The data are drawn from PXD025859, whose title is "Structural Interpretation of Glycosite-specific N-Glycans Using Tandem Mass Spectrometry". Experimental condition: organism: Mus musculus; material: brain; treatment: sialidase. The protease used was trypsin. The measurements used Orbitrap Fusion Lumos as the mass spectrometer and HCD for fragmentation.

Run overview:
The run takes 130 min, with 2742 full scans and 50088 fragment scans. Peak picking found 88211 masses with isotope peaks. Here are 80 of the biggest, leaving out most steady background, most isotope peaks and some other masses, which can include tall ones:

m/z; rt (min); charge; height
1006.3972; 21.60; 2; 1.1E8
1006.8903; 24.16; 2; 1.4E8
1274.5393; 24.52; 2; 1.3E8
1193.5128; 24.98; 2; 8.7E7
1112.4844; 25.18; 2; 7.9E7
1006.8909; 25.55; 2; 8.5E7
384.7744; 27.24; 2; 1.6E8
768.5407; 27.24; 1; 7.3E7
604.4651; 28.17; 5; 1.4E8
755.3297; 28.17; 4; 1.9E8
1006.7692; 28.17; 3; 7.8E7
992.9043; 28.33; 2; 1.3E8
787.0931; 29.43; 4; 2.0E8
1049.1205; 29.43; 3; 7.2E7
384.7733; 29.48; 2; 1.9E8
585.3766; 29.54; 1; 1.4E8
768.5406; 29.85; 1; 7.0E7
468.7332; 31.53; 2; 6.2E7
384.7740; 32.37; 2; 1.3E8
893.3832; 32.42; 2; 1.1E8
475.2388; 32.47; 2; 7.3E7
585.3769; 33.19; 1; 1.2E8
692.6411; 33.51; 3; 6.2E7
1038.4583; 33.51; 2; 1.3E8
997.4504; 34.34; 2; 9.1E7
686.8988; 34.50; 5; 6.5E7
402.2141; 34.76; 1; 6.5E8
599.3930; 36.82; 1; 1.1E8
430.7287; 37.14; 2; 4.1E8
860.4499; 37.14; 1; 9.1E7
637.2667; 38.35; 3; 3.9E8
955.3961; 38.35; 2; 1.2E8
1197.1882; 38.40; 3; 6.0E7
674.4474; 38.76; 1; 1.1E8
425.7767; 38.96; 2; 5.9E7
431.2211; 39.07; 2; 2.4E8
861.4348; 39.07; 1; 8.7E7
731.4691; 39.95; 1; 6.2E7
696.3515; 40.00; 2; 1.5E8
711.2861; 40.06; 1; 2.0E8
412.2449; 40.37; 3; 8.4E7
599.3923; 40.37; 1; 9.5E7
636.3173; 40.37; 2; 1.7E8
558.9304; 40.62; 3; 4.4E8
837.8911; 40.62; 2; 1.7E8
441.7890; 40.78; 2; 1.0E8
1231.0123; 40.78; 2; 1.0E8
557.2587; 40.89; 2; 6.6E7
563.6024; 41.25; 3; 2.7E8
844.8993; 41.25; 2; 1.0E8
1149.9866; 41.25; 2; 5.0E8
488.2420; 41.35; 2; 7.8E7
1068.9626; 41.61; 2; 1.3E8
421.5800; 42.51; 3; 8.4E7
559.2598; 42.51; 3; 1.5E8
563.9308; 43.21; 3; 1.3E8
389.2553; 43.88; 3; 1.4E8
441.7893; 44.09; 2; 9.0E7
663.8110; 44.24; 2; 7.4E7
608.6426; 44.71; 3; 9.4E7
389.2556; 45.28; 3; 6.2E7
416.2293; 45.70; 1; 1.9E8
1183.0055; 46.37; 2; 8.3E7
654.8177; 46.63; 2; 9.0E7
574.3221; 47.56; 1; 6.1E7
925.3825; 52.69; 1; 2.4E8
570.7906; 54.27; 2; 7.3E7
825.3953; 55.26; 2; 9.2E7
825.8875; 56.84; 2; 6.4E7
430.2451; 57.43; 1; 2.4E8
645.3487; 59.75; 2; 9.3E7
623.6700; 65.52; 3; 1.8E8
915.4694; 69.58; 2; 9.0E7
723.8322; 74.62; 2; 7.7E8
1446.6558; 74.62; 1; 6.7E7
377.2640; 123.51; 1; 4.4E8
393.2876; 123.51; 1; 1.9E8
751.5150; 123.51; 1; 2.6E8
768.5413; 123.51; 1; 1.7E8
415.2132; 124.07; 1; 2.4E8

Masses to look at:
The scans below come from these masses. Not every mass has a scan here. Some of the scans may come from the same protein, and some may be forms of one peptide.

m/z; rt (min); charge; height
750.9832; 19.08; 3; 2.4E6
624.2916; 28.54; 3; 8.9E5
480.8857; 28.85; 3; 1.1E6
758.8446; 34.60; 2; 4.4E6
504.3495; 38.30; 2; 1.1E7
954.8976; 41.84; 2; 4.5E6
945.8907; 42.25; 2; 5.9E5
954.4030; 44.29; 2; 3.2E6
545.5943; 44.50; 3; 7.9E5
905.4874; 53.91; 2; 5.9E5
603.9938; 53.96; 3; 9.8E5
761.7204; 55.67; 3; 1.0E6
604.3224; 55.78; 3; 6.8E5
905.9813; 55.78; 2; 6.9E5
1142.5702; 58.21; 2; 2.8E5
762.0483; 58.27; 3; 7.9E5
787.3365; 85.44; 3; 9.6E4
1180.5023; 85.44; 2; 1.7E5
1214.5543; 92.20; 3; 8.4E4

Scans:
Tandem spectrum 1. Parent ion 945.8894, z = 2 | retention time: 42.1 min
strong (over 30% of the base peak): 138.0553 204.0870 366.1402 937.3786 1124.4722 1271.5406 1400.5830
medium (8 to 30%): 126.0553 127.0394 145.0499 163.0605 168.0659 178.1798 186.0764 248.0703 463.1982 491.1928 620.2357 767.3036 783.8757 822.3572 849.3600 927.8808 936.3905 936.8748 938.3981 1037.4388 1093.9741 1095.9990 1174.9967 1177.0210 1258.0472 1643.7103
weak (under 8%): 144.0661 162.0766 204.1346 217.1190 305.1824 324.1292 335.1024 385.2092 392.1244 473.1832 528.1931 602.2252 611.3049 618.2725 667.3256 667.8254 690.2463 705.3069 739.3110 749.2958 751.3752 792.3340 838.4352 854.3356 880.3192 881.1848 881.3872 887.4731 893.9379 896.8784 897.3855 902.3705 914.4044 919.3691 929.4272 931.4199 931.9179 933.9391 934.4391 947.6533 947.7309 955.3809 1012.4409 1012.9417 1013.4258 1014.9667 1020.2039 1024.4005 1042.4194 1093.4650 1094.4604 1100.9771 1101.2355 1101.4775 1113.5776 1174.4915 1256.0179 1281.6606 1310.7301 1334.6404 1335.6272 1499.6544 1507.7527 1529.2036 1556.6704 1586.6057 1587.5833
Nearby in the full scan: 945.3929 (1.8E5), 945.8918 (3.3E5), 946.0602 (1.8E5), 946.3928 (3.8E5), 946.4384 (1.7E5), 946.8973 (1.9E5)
Peaks accounted for: 204.1346 -> y2 +GK; 305.1824 -> y3 +T; 618.2725 -> y6 +N[Ammonia-loss]TD; 705.3069 -> y7 +S; 792.3340 -> y8 +S; 849.3600 -> y9 +G; 936.3905 -> y10 +S; 1037.4388 -> y11 +T; 1124.4722 -> y12 +S; 1271.5406 -> y13 +F; 1400.5830 -> y14 +E; 1499.6544 -> y15 +V; 1556.6704 -> y16 +G; 1643.7103 -> y17 +S; 822.3572 -> y17^2; 902.3705 -> y18^2 +C[Carbamidomethyl]; 248.0703 -> b2 +SC[Carbamidomethyl]; 335.1024 -> b3 +S; 392.1244 -> b4 +G; 491.1928 -> b5 +V; 620.2357 -> b6 +E; 767.3036 -> b7 +F; 854.3356 -> b8 +S; 955.3809 -> b9 +T; 1042.4194 -> b10 +S; 1586.6057 -> b16; 919.3691 -> y10-NH3; 473.1832 -> b5-H2O; 602.2252 -> b6-H2O; 749.2958 -> b7-H2O; 1024.4005 -> b10-H2O; 463.1982 -> a5; 739.3110 -> a7; 936.8748 -> prec-H2O^2; 937.3786 -> prec-NH3^2
Sequence: SC[Carbamidomethyl]SGVEFSTSGSSN[Ammonia-loss]TDTGK
Conf.: fair, 70%
Close rivals: something unlisted - speculative, 30%
Protein: Non-selective voltage-gated ion channel VDAC2 (Vdac2, Q60930), if the peptide is right

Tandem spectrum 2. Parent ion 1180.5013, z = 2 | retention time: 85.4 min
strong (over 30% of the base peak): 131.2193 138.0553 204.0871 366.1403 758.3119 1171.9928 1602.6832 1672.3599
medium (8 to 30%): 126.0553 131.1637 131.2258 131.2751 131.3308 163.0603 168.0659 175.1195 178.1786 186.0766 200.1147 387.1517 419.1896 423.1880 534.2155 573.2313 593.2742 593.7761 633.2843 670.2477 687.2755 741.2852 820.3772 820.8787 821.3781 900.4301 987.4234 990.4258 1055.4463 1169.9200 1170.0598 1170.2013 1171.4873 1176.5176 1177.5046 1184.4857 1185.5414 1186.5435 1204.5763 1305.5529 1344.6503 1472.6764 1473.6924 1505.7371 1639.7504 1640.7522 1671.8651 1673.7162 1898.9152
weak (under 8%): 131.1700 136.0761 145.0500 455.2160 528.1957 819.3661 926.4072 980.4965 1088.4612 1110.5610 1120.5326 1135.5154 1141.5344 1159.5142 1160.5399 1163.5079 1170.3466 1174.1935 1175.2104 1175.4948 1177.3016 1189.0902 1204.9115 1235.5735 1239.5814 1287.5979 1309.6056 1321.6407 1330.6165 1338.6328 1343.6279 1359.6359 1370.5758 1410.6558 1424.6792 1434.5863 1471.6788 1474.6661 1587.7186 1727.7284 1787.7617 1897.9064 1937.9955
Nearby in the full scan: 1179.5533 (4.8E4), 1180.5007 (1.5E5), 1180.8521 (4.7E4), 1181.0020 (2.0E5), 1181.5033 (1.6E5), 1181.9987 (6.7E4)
Peaks accounted for: 175.1195 -> y1 +R; 419.1896 -> y3 +ED; 534.2155 -> y4 +D; 633.2843 -> y5 +V; 819.3661 -> y6 +W; 990.4258 -> y8 +GN; 1176.5176 -> y9 +W; 1305.5529 -> y10 +E; 1434.5863 -> y11 +E; 1602.6832 -> y13 +PA; 1673.7162 -> y14 +A; 1787.7617 -> y15 +N; 987.4234 -> y16^2 +W; 1088.4612 -> y18^2 +SD; 387.1517 -> b4; 573.2313 -> b5 +W; 687.2755 -> b6 +N; 758.3119 -> b7 +A; 926.4072 -> b9 +PA; 1055.4463 -> b10 +E; 1184.4857 -> b11 +E; 1370.5758 -> b12 +W; 1727.7284 -> b15 +GNW; 670.2477 -> b6-NH3; 741.2852 -> b7-NH3; 1171.4873 -> prec-H2O^2; 1171.9928 -> prec-NH3^2
Sequence: PSSDWNAPAEEWGNWVDEDR
Conf.: firm, 99%
Protein: Protein LYRIC (Mtdh, Q80WJ7)

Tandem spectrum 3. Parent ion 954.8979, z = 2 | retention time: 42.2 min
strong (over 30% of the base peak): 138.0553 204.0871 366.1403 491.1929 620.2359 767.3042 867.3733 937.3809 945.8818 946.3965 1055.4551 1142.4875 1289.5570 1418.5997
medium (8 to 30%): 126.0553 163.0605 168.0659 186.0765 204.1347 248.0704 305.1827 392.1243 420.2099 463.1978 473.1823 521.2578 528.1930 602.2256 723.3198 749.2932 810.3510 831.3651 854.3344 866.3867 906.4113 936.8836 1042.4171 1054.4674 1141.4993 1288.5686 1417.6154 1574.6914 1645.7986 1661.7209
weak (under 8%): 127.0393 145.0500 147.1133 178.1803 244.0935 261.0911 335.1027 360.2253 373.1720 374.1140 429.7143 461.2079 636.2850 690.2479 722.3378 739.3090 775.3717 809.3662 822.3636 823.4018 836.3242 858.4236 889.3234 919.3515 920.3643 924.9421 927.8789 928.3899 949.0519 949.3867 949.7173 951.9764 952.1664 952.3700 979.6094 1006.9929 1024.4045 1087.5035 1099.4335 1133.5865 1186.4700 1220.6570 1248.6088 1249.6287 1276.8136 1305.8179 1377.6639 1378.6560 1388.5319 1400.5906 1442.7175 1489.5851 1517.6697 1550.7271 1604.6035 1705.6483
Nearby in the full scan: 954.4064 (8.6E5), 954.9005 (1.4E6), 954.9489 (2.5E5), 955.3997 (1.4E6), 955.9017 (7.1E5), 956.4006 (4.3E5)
Peaks accounted for: 147.1133 -> y1 +K; 204.1347 -> y2 +G; 305.1827 -> y3 +T; 420.2099 -> y4 +D; 521.2578 -> y5 +T; 636.2850 -> y6 +N[Deamidated]; 723.3198 -> y7 +S; 810.3510 -> y8 +S; 867.3733 -> y9 +G; 1055.4551 -> y11 +TS; 1142.4875 -> y12 +S; 1289.5570 -> y13 +F; 1418.5997 -> y14 +E; 1517.6697 -> y15 +V; 1574.6914 -> y16 +G; 1661.7209 -> y17 +S; 831.3651 -> y17^2; 248.0704 -> b2 +SC[Carbamidomethyl]; 335.1027 -> b3 +S; 392.1243 -> b4 +G; 491.1929 -> b5 +V; 620.2359 -> b6 +E; 767.3042 -> b7 +F; 854.3344 -> b8 +S; 1042.4171 -> b10 +TS; 1099.4335 -> b11 +G; 1186.4700 -> b12 +S; 1388.5319 -> b14 +SN[Deamidated]; 1489.5851 -> b15 +T; 1604.6035 -> b16 +D; 1705.6483 -> b17 +T; 1400.5906 -> y14-H2O; 822.3636 -> y17-H2O^2; 374.1140 -> b4-H2O; 473.1823 -> b5-H2O; 602.2256 -> b6-H2O; 749.2932 -> b7-H2O; 836.3242 -> b8-H2O; 937.3809 -> b9-H2O; 1024.4045 -> b10-H2O; 463.1978 -> a5; 739.3090 -> a7; 945.8818 -> prec-H2O^2; 373.1720 -> internal SGVE
Sequence: SC[Carbamidomethyl]SGVEFSTSGSSN[Deamidated]TDTGK
Conf.: firm, 99%
Protein: Non-selective voltage-gated ion channel VDAC2 (Vdac2, Q60930)

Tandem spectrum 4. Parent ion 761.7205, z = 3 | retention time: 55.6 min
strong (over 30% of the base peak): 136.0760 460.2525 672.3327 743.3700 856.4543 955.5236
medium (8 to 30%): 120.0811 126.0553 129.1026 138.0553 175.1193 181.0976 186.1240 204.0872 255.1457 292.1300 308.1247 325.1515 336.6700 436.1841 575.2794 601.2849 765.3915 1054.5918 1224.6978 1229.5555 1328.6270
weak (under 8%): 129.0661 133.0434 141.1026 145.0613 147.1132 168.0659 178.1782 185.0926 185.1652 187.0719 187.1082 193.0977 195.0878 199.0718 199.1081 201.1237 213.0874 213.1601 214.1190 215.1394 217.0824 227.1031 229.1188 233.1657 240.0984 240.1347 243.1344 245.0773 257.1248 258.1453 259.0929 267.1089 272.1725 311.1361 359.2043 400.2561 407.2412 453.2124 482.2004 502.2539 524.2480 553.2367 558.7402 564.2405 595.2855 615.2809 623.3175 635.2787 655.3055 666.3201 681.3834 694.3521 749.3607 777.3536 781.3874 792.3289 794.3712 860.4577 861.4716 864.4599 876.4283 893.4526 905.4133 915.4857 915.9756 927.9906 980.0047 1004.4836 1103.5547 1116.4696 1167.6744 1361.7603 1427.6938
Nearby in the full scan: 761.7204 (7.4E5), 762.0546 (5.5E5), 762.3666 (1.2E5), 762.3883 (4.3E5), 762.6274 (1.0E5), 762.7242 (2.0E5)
Peaks accounted for: 175.1193 -> y1 +R; 272.1725 -> y2 +P; 359.2043 -> y3 +S; 460.2525 -> y4 +T; 575.2794 -> y5 +D; 672.3327 -> y6 +P; 336.6700 -> y6^2; 743.3700 -> y7 +A; 856.4543 -> y8 +I; 955.5236 -> y9 +V; 1054.5918 -> y10 +V; 1167.6744 -> y11 +L; 1224.6978 -> y12 +G; 1361.7603 -> y13 +H; 681.3834 -> y13^2; 860.4577 -> y17^2; 145.0613 -> b2 +SG; 308.1247 -> b3 +Y; 436.1841 -> b4 +Q; 564.2405 -> b5 +Q; 635.2787 -> b6 +A; 1116.4696 -> b11; 558.7402 -> b11^2; 1229.5555 -> b12 +L; 615.2809 -> b12^2; 1328.6270 -> b13 +V; 1427.6938 -> b14 +V; 255.1457 -> y2-NH3; 655.3055 -> y6-NH3; 915.4857 -> y18-H2O^2; 915.9756 -> y18-NH3^2; 980.0047 -> y19-NH3^2; 185.0926 -> internal SP; 185.1652 -> internal LV-CO; 195.0878 -> internal HG; 199.0718 -> internal SE-H2O; 213.0874 -> internal PD; 213.1601 -> internal LV; 217.0824 -> internal SE; 257.1248 -> internal QQ; 267.1089 -> internal EH; 292.1300 -> internal YQ; 407.2412 -> internal HGLV; 136.0760 -> imm Y
Sequence: SGYQQAASEHGLVVIAPDTSPR
Conf.: firm, 99%
Protein: S-formylglutathione hydrolase (Esd, Q9R0P3)

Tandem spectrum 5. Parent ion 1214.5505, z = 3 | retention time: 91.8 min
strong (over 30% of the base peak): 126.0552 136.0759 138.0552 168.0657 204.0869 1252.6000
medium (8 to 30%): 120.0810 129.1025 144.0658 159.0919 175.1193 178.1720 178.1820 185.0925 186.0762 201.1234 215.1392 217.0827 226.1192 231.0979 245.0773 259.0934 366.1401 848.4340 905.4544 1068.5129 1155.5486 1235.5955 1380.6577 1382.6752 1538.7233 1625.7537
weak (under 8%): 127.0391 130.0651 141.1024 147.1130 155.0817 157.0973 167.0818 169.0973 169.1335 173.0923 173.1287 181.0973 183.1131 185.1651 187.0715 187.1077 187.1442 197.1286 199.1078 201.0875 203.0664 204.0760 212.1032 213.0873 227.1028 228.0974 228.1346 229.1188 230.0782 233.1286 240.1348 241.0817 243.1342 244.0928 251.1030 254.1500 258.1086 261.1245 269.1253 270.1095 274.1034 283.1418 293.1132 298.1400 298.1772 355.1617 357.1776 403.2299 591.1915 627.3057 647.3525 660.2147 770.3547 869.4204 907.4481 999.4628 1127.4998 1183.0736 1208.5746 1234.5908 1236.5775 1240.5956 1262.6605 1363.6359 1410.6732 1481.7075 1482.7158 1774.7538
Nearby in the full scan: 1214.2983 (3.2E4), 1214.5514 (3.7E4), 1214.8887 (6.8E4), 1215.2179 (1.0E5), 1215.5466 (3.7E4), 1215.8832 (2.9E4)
Peaks accounted for: 175.1193 -> y1 +R; 403.2299 -> y3 +VQ[Deamidated]; 848.4340 -> y8; 905.4544 -> y9 +G; 1068.5129 -> y10 +Y; 1155.5486 -> y11 +S; 1252.6000 -> y12 +P; 1380.6577 -> y13 +Q; 1481.7075 -> y14 +T; 1538.7233 -> y15 +G; 1625.7537 -> y16 +S; 1482.7158 -> y28^2; 203.0664 -> b2 +SD; 591.1915 -> b6; 1774.7538 -> b17; 1234.5908 -> y12-H2O; 1363.6359 -> y13-NH3; 660.2147 -> b7-H2O; 274.1034 -> internal GDT; 136.0759 -> imm Y; 1235.5955 -> y12-H2O iso1
Sequence: SDGDTDSVSTMVVHDVEEISGTQPSYGGGTMVVQ[Deamidated]R
Conf.: good, 85%
Close rivals: something unlisted - speculative, 15%
Protein: Misshapen-like kinase 1 (Mink1, Q9JM52)

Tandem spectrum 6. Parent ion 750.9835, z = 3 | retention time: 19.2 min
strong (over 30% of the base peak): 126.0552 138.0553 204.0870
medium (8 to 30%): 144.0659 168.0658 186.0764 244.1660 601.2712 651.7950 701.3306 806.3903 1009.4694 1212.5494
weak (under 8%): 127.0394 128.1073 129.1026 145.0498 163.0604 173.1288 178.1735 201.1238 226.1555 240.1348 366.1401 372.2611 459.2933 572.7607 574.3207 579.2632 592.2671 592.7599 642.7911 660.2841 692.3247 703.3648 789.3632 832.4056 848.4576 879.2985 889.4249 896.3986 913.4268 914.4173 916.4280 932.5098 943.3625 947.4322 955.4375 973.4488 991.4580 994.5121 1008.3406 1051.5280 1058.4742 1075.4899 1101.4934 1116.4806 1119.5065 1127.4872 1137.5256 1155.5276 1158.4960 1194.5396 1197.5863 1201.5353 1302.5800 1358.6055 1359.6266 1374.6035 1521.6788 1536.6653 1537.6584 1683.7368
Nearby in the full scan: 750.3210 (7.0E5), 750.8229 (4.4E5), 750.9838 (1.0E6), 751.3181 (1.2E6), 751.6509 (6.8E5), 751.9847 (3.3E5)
Peaks accounted for: nothing assigned
Sequence: unknown

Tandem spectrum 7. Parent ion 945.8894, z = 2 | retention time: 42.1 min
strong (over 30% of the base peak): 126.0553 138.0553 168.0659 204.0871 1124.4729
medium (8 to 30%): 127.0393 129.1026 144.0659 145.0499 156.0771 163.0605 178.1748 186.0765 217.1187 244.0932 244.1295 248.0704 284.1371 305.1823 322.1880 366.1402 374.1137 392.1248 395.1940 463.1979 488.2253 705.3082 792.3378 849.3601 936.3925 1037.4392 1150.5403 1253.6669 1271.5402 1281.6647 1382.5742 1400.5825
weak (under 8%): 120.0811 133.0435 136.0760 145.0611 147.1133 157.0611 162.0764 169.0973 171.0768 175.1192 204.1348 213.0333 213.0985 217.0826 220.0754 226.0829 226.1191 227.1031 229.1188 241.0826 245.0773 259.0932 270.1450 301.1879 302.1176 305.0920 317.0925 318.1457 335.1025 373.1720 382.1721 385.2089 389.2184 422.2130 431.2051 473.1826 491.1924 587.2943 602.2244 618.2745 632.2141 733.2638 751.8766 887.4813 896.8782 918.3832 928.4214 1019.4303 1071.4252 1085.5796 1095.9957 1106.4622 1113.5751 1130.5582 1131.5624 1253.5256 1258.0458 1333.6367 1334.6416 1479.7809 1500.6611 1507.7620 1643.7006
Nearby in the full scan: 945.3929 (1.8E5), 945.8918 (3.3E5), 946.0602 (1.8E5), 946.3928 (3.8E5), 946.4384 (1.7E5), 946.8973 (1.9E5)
Relative to scan 3, the neutral mass is about 18.02 Da lighter. Recurring here: that scan's b2, b3, b4, b5, y1, y2 and y3. Moved by the same mass: that scan's y6 to 618.2745, y7 to 705.3082, y8 to 792.3378, y9 to 849.3601, y11 to 1037.4392.
Peaks accounted for: 147.1133 -> y1 +K; 204.1348 -> y2 +G; 305.1823 -> y3 +T; 618.2745 -> y6 +N[Ammonia-loss]TD; 705.3082 -> y7 +S; 792.3378 -> y8 +S; 849.3601 -> y9 +G; 936.3925 -> y10 +S; 1037.4392 -> y11 +T; 1124.4729 -> y12 +S; 1271.5402 -> y13 +F; 1400.5825 -> y14 +E; 1643.7006 -> y17 +SGV; 248.0704 -> b2 +SC[Carbamidomethyl]; 335.1025 -> b3 +S; 392.1248 -> b4 +G; 491.1924 -> b5 +V; 129.1026 -> y1-H2O; 918.3832 -> y10-H2O; 1019.4303 -> y11-H2O; 1106.4622 -> y12-H2O; 1253.5256 -> y13-H2O; 1382.5742 -> y14-H2O; 317.0925 -> b3-H2O; 374.1137 -> b4-H2O; 473.1826 -> b5-H2O; 602.2244 -> b6-H2O; 220.0754 -> a2; 463.1979 -> a5; 226.1191 -> internal SGV-H2O; 244.1295 -> internal SGV; 305.0920 -> internal C[Carbamidomethyl]SG; 373.1720 -> internal SGVE; 120.0811 -> imm F; 133.0435 -> imm C(cam)
Sequence: SC[Carbamidomethyl]SGVEFSTSGSSN[Ammonia-loss]TDTGK
Conf.: fair, 70%
Close rivals: something unlisted - speculative, 30%
Protein: Non-selective voltage-gated ion channel VDAC2 (Vdac2, Q60930), if the peptide is right

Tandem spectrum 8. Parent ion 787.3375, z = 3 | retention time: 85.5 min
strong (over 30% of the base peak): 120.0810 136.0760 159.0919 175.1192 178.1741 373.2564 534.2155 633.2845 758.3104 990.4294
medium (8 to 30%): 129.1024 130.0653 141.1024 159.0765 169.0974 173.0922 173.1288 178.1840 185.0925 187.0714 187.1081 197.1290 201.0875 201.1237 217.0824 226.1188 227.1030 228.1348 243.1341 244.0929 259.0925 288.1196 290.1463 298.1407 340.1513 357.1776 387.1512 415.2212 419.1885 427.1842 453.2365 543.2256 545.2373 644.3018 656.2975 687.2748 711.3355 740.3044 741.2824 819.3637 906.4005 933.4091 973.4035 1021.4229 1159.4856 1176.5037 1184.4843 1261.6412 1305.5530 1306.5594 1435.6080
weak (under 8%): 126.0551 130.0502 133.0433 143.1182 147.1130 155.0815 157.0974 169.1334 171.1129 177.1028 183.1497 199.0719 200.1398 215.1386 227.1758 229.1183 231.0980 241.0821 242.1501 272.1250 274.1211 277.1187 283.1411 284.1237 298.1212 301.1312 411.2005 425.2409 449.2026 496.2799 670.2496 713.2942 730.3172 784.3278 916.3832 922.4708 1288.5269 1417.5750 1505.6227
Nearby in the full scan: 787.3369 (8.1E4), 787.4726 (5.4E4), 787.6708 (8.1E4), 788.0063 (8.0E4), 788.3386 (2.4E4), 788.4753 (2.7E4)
Same neutral mass as scan 2, in a different charge state and at about the same time. Recurring here: that scan's y1, y3, y4, y5, y6, y8, y9 and y10.
Peaks accounted for: 175.1192 -> y1 +R; 290.1463 -> y2 +D; 419.1885 -> y3 +E; 534.2155 -> y4 +D; 633.2845 -> y5 +V; 819.3637 -> y6 +W; 933.4091 -> y7 +N; 990.4294 -> y8 +G; 1176.5037 -> y9 +W; 1305.5530 -> y10 +E; 1505.6227 -> y12 +AE; 185.0925 -> b2 +PS; 272.1250 -> b3 +S; 387.1512 -> b4 +D; 687.2748 -> b6 +WN; 758.3104 -> b7 +A; 1184.4843 -> b11; 916.3832 -> y7-NH3; 973.4035 -> y8-NH3; 1159.4856 -> y9-NH3; 1288.5269 -> y10-NH3; 1417.5750 -> y11-NH3; 670.2496 -> b6-NH3; 740.3044 -> b7-H2O; 741.2824 -> b7-NH3; 157.0974 -> a2; 730.3172 -> a7; 141.1024 -> internal AP-CO; 169.0974 -> internal AP; 173.0922 -> internal AE-CO; 201.0875 -> internal AE; 231.0980 -> internal EE-CO; 241.0821 -> internal EE-H2O; 259.0925 -> internal EE; 283.1411 -> internal NAP; 298.1407 -> internal PAE; 301.1312 -> internal WN; 427.1842 -> internal PAEE; 159.0919 -> imm W; 1306.5594 -> y10 iso1
Sequence: PSSDWNAPAEEWGNWVDEDR
Conf.: firm, 99%
Protein: Protein LYRIC (Mtdh, Q80WJ7)

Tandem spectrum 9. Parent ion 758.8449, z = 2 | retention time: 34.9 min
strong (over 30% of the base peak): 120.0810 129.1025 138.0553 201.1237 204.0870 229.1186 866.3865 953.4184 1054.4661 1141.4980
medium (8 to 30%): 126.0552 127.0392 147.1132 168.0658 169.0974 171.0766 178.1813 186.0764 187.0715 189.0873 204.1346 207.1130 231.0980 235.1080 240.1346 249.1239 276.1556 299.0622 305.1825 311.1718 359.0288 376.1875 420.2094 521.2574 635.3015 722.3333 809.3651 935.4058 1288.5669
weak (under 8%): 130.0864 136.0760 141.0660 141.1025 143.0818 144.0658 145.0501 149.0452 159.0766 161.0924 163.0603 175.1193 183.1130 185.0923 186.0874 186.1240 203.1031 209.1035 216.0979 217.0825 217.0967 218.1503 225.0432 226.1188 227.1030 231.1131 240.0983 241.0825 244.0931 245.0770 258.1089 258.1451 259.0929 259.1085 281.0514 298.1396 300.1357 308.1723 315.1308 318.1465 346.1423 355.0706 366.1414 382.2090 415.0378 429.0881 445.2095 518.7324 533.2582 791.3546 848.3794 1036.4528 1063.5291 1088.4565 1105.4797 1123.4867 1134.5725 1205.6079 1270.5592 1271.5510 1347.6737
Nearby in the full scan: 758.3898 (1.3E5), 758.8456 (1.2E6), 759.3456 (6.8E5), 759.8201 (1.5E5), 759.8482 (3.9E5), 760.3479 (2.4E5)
Relative to scan 3, this peptide measures about 392.11 Da lighter. Shared peaks include scan 3's y1, y2, y3, y4 and y5.
Peaks accounted for: 147.1132 -> y1 +K; 204.1346 -> y2 +G; 305.1825 -> y3 +T; 420.2094 -> y4 +D; 521.2574 -> y5 +T; 635.3015 -> y6 +N; 722.3333 -> y7 +S; 809.3651 -> y8 +S; 866.3865 -> y9 +G; 953.4184 -> y10 +S; 1054.4661 -> y11 +T; 1141.4980 -> y12 +S; 1288.5669 -> y13 +F; 229.1186 -> b2 +VE; 376.1875 -> b3 +F; 129.1025 -> y1-H2O; 130.0864 -> y1-NH3; 186.1240 -> y2-H2O; 791.3546 -> y8-H2O; 848.3794 -> y9-H2O; 935.4058 -> y10-H2O; 1036.4528 -> y11-H2O; 518.7324 -> y11-H2O^2; 1123.4867 -> y12-H2O; 1270.5592 -> y13-H2O; 1271.5510 -> y13-NH3; 445.2095 -> b4-H2O; 201.1237 -> a2; 141.0660 -> internal TG-H2O; 159.0766 -> internal TG; 161.0924 -> internal ST-CO; 171.0766 -> internal ST-H2O; 189.0873 -> internal ST; 207.1130 -> internal FS-CO; 216.0979 -> internal NT; 217.0825 -> internal TD; 217.0967 -> internal FS-H2O; 235.1080 -> internal FS; 120.0810 -> imm F
Sequence: VEFSTSGSSNTDTGK
Conf.: firm, 99%
Protein: Non-selective voltage-gated ion channel VDAC2 (Vdac2, Q60930)

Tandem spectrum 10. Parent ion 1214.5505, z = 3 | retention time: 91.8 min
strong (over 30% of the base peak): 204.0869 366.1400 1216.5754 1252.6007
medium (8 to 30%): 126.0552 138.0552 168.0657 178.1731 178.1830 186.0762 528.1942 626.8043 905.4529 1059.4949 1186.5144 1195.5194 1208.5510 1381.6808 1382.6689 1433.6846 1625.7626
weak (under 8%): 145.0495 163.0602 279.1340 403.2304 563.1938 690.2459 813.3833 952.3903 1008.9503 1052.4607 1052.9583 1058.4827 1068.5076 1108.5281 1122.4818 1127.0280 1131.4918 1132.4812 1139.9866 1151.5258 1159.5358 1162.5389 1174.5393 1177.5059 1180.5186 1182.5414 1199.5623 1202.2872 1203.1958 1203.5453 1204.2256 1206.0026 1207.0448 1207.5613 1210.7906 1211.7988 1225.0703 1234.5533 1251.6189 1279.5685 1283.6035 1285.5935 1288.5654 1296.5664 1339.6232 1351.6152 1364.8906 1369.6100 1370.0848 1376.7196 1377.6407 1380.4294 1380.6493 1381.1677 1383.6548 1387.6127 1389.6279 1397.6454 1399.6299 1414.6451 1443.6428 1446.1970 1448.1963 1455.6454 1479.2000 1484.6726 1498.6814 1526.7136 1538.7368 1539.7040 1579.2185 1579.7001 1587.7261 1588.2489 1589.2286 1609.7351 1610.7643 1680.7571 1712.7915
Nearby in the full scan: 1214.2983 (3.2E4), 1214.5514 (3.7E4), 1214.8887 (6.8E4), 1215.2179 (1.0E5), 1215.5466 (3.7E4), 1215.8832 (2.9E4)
The same precursor as scan 5 and at about the same time. The peaks in common include scan 5's y3, y9, y10, y12, y13, y15 and y16.
Peaks accounted for: 403.2304 -> y3 +VQ[Deamidated]R; 905.4529 -> y9; 1068.5076 -> y10 +Y; 1252.6007 -> y12 +PS; 626.8043 -> y12^2; 1380.6493 -> y13 +Q; 1538.7368 -> y15 +GT; 1625.7626 -> y16 +S; 813.3833 -> y16^2; 1174.5393 -> y22^2; 952.3903 -> b18^2; 1052.4607 -> b20^2 +IS; 1131.4918 -> b22^2 +GT; 1195.5194 -> b23^2 +Q; 1122.4818 -> b22-H2O^2; 1186.5144 -> b23-H2O^2; 1208.5510 -> prec-H2O^3; 1052.9583 -> b20^2 iso1
Sequence: SDGDTDSVSTMVVHDVEEISGTQPSYGGGTMVVQ[Deamidated]R
Conf.: good, 85%
Close rivals: something unlisted - speculative, 15%
Protein: Misshapen-like kinase 1 (Mink1, Q9JM52)

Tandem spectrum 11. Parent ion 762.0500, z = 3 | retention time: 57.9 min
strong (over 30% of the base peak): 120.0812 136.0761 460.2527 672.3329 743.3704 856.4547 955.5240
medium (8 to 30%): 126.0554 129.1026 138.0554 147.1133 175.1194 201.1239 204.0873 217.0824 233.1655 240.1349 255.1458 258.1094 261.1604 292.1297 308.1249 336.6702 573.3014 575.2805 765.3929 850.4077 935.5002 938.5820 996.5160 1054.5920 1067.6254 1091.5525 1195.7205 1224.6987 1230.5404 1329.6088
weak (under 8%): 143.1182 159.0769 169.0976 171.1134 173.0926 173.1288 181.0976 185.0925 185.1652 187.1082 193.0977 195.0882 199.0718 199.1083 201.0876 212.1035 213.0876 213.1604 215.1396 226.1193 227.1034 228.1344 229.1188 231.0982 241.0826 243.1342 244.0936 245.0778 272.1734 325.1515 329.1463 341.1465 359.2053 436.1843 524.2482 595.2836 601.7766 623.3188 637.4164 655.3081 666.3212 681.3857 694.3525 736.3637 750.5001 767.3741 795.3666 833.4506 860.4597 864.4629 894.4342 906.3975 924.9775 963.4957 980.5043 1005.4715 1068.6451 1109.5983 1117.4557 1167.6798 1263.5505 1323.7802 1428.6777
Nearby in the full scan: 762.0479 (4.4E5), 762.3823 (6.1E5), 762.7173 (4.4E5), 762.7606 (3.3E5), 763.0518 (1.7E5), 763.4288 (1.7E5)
Relative to scan 4, this peptide measures about 0.99 Da heavier. The peaks in common include that scan's y7, y8, y9, y10, y11, y12, y13^2 and y17^2. Shifted by that mass: scan 4's b11 to 1117.4557, b12 to 1230.5404, b13 to 1329.6088, b14 to 1428.6777.
Peaks accounted for: 175.1194 -> y1 +R; 272.1734 -> y2 +P; 359.2053 -> y3 +S; 460.2527 -> y4 +T; 575.2805 -> y5 +D; 672.3329 -> y6 +P; 336.6702 -> y6^2; 743.3704 -> y7 +A; 856.4547 -> y8 +I; 955.5240 -> y9 +V; 1054.5920 -> y10 +V; 1167.6798 -> y11 +L; 1224.6987 -> y12 +G; 681.3857 -> y13^2 +H; 860.4597 -> y17^2; 924.9775 -> y18^2 +Q[Deamidated]; 308.1249 -> b3 +SGY; 436.1843 -> b4 +Q; 1117.4557 -> b11; 1230.5404 -> b12 +L; 1329.6088 -> b13 +V; 1428.6777 -> b14 +V; 255.1458 -> y2-NH3; 655.3081 -> y6-NH3; 980.5043 -> y19-NH3^2; 143.1182 -> internal GL-CO; 159.0769 -> internal AS; 169.0976 -> internal AP; 171.1134 -> internal GL; 173.0926 -> internal Q[Deamidated]A-CO; 185.0925 -> internal SP; 185.1652 -> internal LV-CO; 195.0882 -> internal HG; 199.0718 -> internal SE-H2O; 201.0876 -> internal Q[Deamidated]A; 213.0876 -> internal PD; 213.1604 -> internal LV; 217.0824 -> internal SE; 258.1094 -> internal QQ[Deamidated]; 292.1297 -> internal YQ; 329.1463 -> internal QQ[Deamidated]A; 136.0761 -> imm Y
Sequence: SGYQQ[Deamidated]AASEHGLVVIAPDTSPR
Conf.: firm, 98%
Protein: S-formylglutathione hydrolase (Esd, Q9R0P3)

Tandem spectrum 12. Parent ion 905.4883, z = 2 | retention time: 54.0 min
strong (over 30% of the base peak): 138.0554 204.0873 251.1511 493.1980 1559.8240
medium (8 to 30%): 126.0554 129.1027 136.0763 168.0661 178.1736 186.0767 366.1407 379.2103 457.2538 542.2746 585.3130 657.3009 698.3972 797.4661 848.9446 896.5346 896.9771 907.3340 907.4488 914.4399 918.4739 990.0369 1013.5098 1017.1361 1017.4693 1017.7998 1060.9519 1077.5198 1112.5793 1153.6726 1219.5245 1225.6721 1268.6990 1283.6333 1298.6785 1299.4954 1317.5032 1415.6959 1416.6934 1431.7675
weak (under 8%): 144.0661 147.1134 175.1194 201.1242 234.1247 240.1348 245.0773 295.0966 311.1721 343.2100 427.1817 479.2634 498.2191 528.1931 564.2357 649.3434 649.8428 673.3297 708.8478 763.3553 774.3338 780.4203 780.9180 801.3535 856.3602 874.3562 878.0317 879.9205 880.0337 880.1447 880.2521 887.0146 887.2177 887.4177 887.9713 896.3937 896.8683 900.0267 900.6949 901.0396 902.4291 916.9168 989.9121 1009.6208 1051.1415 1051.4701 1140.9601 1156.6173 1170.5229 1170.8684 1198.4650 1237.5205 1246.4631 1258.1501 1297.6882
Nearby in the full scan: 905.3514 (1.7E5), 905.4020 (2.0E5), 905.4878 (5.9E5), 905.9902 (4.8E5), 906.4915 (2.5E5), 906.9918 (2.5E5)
Peaks accounted for: 175.1194 -> y1 +R; 343.2100 -> y3 +PA; 457.2538 -> y4 +N; 585.3130 -> y5 +Q; 698.3972 -> y6 +I; 797.4661 -> y7 +V; 896.5346 -> y8 +V; 1009.6208 -> y9 +I; 1153.6726 -> y11 +GS; 1268.6990 -> y12 +D; 1431.7675 -> y13 +Y; 1559.8240 -> y14 +Q; 780.4203 -> y14^2; 848.9446 -> y15^2 +H; 251.1511 -> b2 +LH; 379.2103 -> b3 +Q; 542.2746 -> b4 +Y; 657.3009 -> b5 +D; 801.3535 -> b7 +GS; 914.4399 -> b8 +I; 1013.5098 -> b9 +V; 1112.5793 -> b10 +V; 1225.6721 -> b11 +I; 896.9771 -> prec-NH3^2; 136.0763 -> imm Y; 780.9180 -> y14^2 iso1
Sequence: LHQYDGSIVVIQNPAR
Conf.: firm, 99%
Protein: Cell adhesion molecule 4 (Cadm4, Q8R464)

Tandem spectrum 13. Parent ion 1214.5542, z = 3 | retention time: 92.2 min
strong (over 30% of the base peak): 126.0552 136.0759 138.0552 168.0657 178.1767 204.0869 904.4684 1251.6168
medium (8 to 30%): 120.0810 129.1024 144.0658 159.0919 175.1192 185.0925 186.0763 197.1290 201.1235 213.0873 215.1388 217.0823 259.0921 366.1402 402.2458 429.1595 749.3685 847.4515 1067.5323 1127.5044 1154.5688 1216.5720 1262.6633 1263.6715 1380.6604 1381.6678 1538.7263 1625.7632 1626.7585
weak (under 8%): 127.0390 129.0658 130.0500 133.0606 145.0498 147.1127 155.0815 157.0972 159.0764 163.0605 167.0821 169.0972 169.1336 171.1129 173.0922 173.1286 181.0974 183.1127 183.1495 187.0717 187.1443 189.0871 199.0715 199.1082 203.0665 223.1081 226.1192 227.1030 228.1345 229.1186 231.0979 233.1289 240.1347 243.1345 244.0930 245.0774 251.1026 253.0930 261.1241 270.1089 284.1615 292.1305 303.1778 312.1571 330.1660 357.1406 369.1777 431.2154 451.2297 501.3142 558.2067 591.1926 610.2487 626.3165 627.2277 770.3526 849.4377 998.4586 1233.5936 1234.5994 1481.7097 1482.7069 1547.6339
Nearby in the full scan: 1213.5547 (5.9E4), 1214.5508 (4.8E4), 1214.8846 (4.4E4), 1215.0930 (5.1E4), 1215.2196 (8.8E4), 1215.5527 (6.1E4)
The same precursor as scan 5 and at about the same time. A modification may sit on another residue here, which would move the fragments between the two sites. Recurring here: scan 5's b2, b6, y1, y13, y14, y15, y16 and y28^2.
Peaks accounted for: 175.1192 -> y1 +R; 303.1778 -> y2 +Q; 402.2458 -> y3 +V; 501.3142 -> y4 +V; 847.4515 -> y8; 904.4684 -> y9 +G; 1067.5323 -> y10 +Y; 1154.5688 -> y11 +S; 1251.6168 -> y12 +P; 626.3165 -> y12^2; 1380.6604 -> y13 +Q[Deamidated]; 1481.7097 -> y14 +T; 1538.7263 -> y15 +G; 1625.7632 -> y16 +S; 1482.7069 -> y28^2; 203.0665 -> b2 +SD; 591.1926 -> b6; 1234.5994 -> y12-NH3; 312.1571 -> internal EIS-H2O; 330.1660 -> internal EIS; 451.2297 -> internal VVHD; 136.0759 -> imm Y; 1381.6678 -> y13 iso1; 1626.7585 -> y16 iso1
Sequence: SDGDTDSVSTMVVHDVEEISGTQ[Deamidated]PSYGGGTMVVQR
Conf.: good, 90%
Protein: Misshapen-like kinase 1 (Mink1, Q9JM52)

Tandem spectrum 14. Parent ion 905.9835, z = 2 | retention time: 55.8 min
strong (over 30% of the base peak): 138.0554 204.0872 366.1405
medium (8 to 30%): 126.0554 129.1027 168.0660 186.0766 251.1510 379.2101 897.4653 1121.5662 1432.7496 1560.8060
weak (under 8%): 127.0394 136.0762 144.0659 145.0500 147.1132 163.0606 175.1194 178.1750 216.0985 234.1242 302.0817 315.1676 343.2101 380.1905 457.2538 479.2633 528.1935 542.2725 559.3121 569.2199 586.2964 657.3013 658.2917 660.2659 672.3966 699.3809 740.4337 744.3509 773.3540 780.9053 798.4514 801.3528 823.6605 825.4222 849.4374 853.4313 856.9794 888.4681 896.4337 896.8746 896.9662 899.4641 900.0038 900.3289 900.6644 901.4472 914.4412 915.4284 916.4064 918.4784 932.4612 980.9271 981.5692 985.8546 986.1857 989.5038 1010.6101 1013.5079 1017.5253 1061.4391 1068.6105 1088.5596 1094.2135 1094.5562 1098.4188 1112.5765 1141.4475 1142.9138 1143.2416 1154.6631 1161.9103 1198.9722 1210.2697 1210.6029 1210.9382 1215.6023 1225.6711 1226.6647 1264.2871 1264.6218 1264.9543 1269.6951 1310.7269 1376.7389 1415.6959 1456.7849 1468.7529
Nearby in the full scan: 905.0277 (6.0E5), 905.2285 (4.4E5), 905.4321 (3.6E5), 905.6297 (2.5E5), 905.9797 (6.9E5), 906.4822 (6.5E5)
Against scan 12, this peptide measures about 0.99 Da heavier. Shared peaks include that scan's b7, b8, b9, b10, b11, y1, y3 and y4. Shifted by that mass: scan 12's y5 to 586.2964, y6 to 699.3809, y7 to 798.4514, y9 to 1010.6101, y11 to 1154.6631.
Peaks accounted for: 175.1194 -> y1 +R; 343.2101 -> y3 +PA; 457.2538 -> y4 +N; 586.2964 -> y5 +Q[Deamidated]; 699.3809 -> y6 +I; 798.4514 -> y7 +V; 1010.6101 -> y9 +IV; 1154.6631 -> y11 +GS; 1269.6951 -> y12 +D; 1432.7496 -> y13 +Y; 1560.8060 -> y14 +Q; 780.9053 -> y14^2; 849.4374 -> y15^2 +H; 251.1510 -> b2 +LH; 379.2101 -> b3 +Q; 542.2725 -> b4 +Y; 657.3013 -> b5 +D; 801.3528 -> b7 +GS; 914.4412 -> b8 +I; 1013.5079 -> b9 +V; 1112.5765 -> b10 +V; 1225.6711 -> b11 +I; 1468.7529 -> b13 +Q[Deamidated]N; 896.4337 -> b8-H2O; 896.9662 -> prec-H2O^2; 897.4653 -> prec-NH3^2; 136.0762 -> imm Y
Sequence: LHQYDGSIVVIQ[Deamidated]NPAR
Conf.: firm, 98%
Protein: Cell adhesion molecule 4 (Cadm4, Q8R464)

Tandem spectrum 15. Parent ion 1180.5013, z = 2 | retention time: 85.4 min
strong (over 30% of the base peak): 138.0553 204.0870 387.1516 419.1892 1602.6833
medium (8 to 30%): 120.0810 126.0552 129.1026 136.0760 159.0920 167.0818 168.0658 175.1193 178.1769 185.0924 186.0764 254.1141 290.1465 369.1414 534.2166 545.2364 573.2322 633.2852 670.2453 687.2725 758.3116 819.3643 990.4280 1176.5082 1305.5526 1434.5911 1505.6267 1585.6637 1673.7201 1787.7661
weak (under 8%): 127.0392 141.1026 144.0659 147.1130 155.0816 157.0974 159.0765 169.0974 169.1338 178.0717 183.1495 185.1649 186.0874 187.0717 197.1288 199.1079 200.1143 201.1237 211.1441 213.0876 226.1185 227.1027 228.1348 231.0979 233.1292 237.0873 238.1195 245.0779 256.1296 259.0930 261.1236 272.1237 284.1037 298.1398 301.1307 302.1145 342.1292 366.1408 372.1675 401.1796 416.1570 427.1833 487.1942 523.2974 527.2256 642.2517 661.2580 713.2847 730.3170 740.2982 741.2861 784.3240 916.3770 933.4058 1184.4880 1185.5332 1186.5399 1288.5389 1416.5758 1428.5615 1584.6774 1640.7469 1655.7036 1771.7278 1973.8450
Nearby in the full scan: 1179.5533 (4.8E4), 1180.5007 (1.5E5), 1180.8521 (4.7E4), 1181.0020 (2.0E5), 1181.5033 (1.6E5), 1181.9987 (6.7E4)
Same precursor as scan 2 and at about the same time. Shared peaks include that scan's y6, y8, y9, y10, y11, y13, y14 and y15.
Peaks accounted for: 175.1193 -> y1 +R; 290.1465 -> y2 +D; 419.1892 -> y3 +E; 534.2166 -> y4 +D; 633.2852 -> y5 +V; 819.3643 -> y6 +W; 933.4058 -> y7 +N; 990.4280 -> y8 +G; 1176.5082 -> y9 +W; 1305.5526 -> y10 +E; 1434.5911 -> y11 +E; 1505.6267 -> y12 +A; 1602.6833 -> y13 +P; 1673.7201 -> y14 +A; 1787.7661 -> y15 +N; 1973.8450 -> y16 +W; 185.0924 -> b2 +PS; 272.1237 -> b3 +S; 387.1516 -> b4 +D; 573.2322 -> b5 +W; 687.2725 -> b6 +N; 758.3116 -> b7 +A; 1184.4880 -> b11; 401.1796 -> y3-H2O; 916.3770 -> y7-NH3; 1416.5758 -> y11-H2O; 1584.6774 -> y13-H2O; 1585.6637 -> y13-NH3; 1655.7036 -> y14-H2O; 167.0818 -> b2-H2O; 254.1141 -> b3-H2O; 369.1414 -> b4-H2O; 670.2453 -> b6-NH3; 740.2982 -> b7-H2O; 741.2861 -> b7-NH3; 157.0974 -> a2; 545.2364 -> a5; 730.3170 -> a7; 141.1026 -> internal AP-CO; 169.0974 -> internal AP; 186.0874 -> internal NA; 231.0979 -> internal EE-CO; 245.0779 -> internal DE; 259.0930 -> internal EE; 298.1398 -> internal PAE; 301.1307 -> internal WN; 302.1145 -> internal DW; 372.1675 -> internal WNA; 416.1570 -> internal DWN; 427.1833 -> internal PAEE; 487.1942 -> internal DWNA; 159.0920 -> imm W
Sequence: PSSDWNAPAEEWGNWVDEDR
Conf.: firm, 99%
Protein: Protein LYRIC (Mtdh, Q80WJ7)

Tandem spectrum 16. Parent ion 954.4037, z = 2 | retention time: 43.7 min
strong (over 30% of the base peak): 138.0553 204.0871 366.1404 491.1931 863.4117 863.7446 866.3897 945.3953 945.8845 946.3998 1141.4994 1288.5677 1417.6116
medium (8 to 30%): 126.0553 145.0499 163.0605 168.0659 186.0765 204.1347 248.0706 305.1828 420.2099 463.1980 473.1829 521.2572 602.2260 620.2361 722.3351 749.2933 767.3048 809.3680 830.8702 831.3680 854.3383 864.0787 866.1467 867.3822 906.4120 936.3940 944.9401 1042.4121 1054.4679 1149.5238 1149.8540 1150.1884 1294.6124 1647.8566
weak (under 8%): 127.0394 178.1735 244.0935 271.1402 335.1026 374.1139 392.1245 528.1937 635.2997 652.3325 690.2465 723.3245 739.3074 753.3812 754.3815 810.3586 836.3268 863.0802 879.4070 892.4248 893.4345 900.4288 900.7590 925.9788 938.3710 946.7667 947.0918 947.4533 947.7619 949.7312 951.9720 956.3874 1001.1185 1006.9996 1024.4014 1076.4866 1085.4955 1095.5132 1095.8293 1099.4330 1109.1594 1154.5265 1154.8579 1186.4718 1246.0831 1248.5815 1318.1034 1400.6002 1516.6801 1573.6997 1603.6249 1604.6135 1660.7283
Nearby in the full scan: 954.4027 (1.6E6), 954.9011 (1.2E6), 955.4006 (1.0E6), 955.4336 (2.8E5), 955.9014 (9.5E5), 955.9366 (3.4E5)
Compared with scan 3, the neutral mass is about 0.99 Da lighter. Recurring here: that scan's b8, b10, b11, b12, y2, y3, y4 and y5. Shifted by that mass: that scan's b16 to 1603.6249, y6 to 635.2997, y7 to 722.3351, y8 to 809.3680, y9 to 866.3897.
Peaks accounted for: 204.1347 -> y2 +GK; 305.1828 -> y3 +T; 420.2099 -> y4 +D; 521.2572 -> y5 +T; 635.2997 -> y6 +N; 722.3351 -> y7 +S; 809.3680 -> y8 +S; 866.3897 -> y9 +G; 1054.4679 -> y11 +TS; 1141.4994 -> y12 +S; 1288.5677 -> y13 +F; 1417.6116 -> y14 +E; 1516.6801 -> y15 +V; 1573.6997 -> y16 +G; 1660.7283 -> y17 +S; 830.8702 -> y17^2; 248.0706 -> b2 +SC[Carbamidomethyl]; 335.1026 -> b3 +S; 392.1245 -> b4 +G; 491.1931 -> b5 +V; 620.2361 -> b6 +E; 767.3048 -> b7 +F; 854.3383 -> b8 +S; 1042.4121 -> b10 +TS; 1099.4330 -> b11 +G; 1186.4718 -> b12 +S; 1603.6249 -> b16; 936.3940 -> y10-NH3; 374.1139 -> b4-H2O; 473.1829 -> b5-H2O; 602.2260 -> b6-H2O; 749.2933 -> b7-H2O; 836.3268 -> b8-H2O; 1024.4014 -> b10-H2O; 463.1980 -> a5; 739.3074 -> a7; 945.3953 -> prec-H2O^2; 945.8845 -> prec-NH3^2; 831.3680 -> y17^2 iso1
Sequence: SC[Carbamidomethyl]SGVEFSTSGSSNTDTGK
Conf.: firm, 99%
Protein: Non-selective voltage-gated ion channel VDAC2 (Vdac2, Q60930)

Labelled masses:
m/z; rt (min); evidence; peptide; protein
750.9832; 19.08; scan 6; unknown; -
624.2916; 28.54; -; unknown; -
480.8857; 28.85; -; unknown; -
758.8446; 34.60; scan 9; VEFSTSGSSNTDTGK; Vdac2
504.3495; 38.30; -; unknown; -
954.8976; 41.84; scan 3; SC[Carbamidomethyl]SGVEFSTSGSSN[Deamidated]TDTGK; Vdac2
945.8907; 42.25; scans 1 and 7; SC[Carbamidomethyl]SGVEFSTSGSSN[Ammonia-loss]TDTGK (uncertain); Vdac2, if the peptide is right
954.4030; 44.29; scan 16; SC[Carbamidomethyl]SGVEFSTSGSSNTDTGK; Vdac2
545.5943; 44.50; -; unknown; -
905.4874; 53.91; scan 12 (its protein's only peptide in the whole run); LHQYDGSIVVIQNPAR; Cadm4 (rests on one peptide)
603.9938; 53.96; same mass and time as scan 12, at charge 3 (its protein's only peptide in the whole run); LHQYDGSIVVIQNPAR; Cadm4 (rests on one peptide)
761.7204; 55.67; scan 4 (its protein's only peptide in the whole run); SGYQQAASEHGLVVIAPDTSPR; Esd (rests on one peptide)
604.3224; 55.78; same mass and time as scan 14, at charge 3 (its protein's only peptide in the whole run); LHQYDGSIVVIQ[Deamidated]NPAR; Cadm4 (rests on one peptide)
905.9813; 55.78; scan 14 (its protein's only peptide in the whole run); LHQYDGSIVVIQ[Deamidated]NPAR; Cadm4 (rests on one peptide)
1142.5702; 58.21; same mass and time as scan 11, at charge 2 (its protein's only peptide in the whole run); SGYQQ[Deamidated]AASEHGLVVIAPDTSPR; Esd (rests on one peptide)
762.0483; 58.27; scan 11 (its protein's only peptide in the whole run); SGYQQ[Deamidated]AASEHGLVVIAPDTSPR; Esd (rests on one peptide)
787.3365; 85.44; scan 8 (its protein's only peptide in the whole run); PSSDWNAPAEEWGNWVDEDR; Mtdh (rests on one peptide)
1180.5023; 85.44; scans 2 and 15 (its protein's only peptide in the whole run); PSSDWNAPAEEWGNWVDEDR; Mtdh (rests on one peptide)
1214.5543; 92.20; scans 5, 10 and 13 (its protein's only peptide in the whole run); SDGDTDSVSTMVVHDVEEISGTQ[Deamidated]PSYGGGTMVVQR; Mink1 (rests on one peptide)

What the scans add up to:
- Scans 3, 9 and 16: 2 peptides of Non-selective voltage-gated ion channel VDAC2 (Vdac2, Q60930). These scans cover residues 47-65 of its 295 residues. Scans 1 and 7 may belong here too.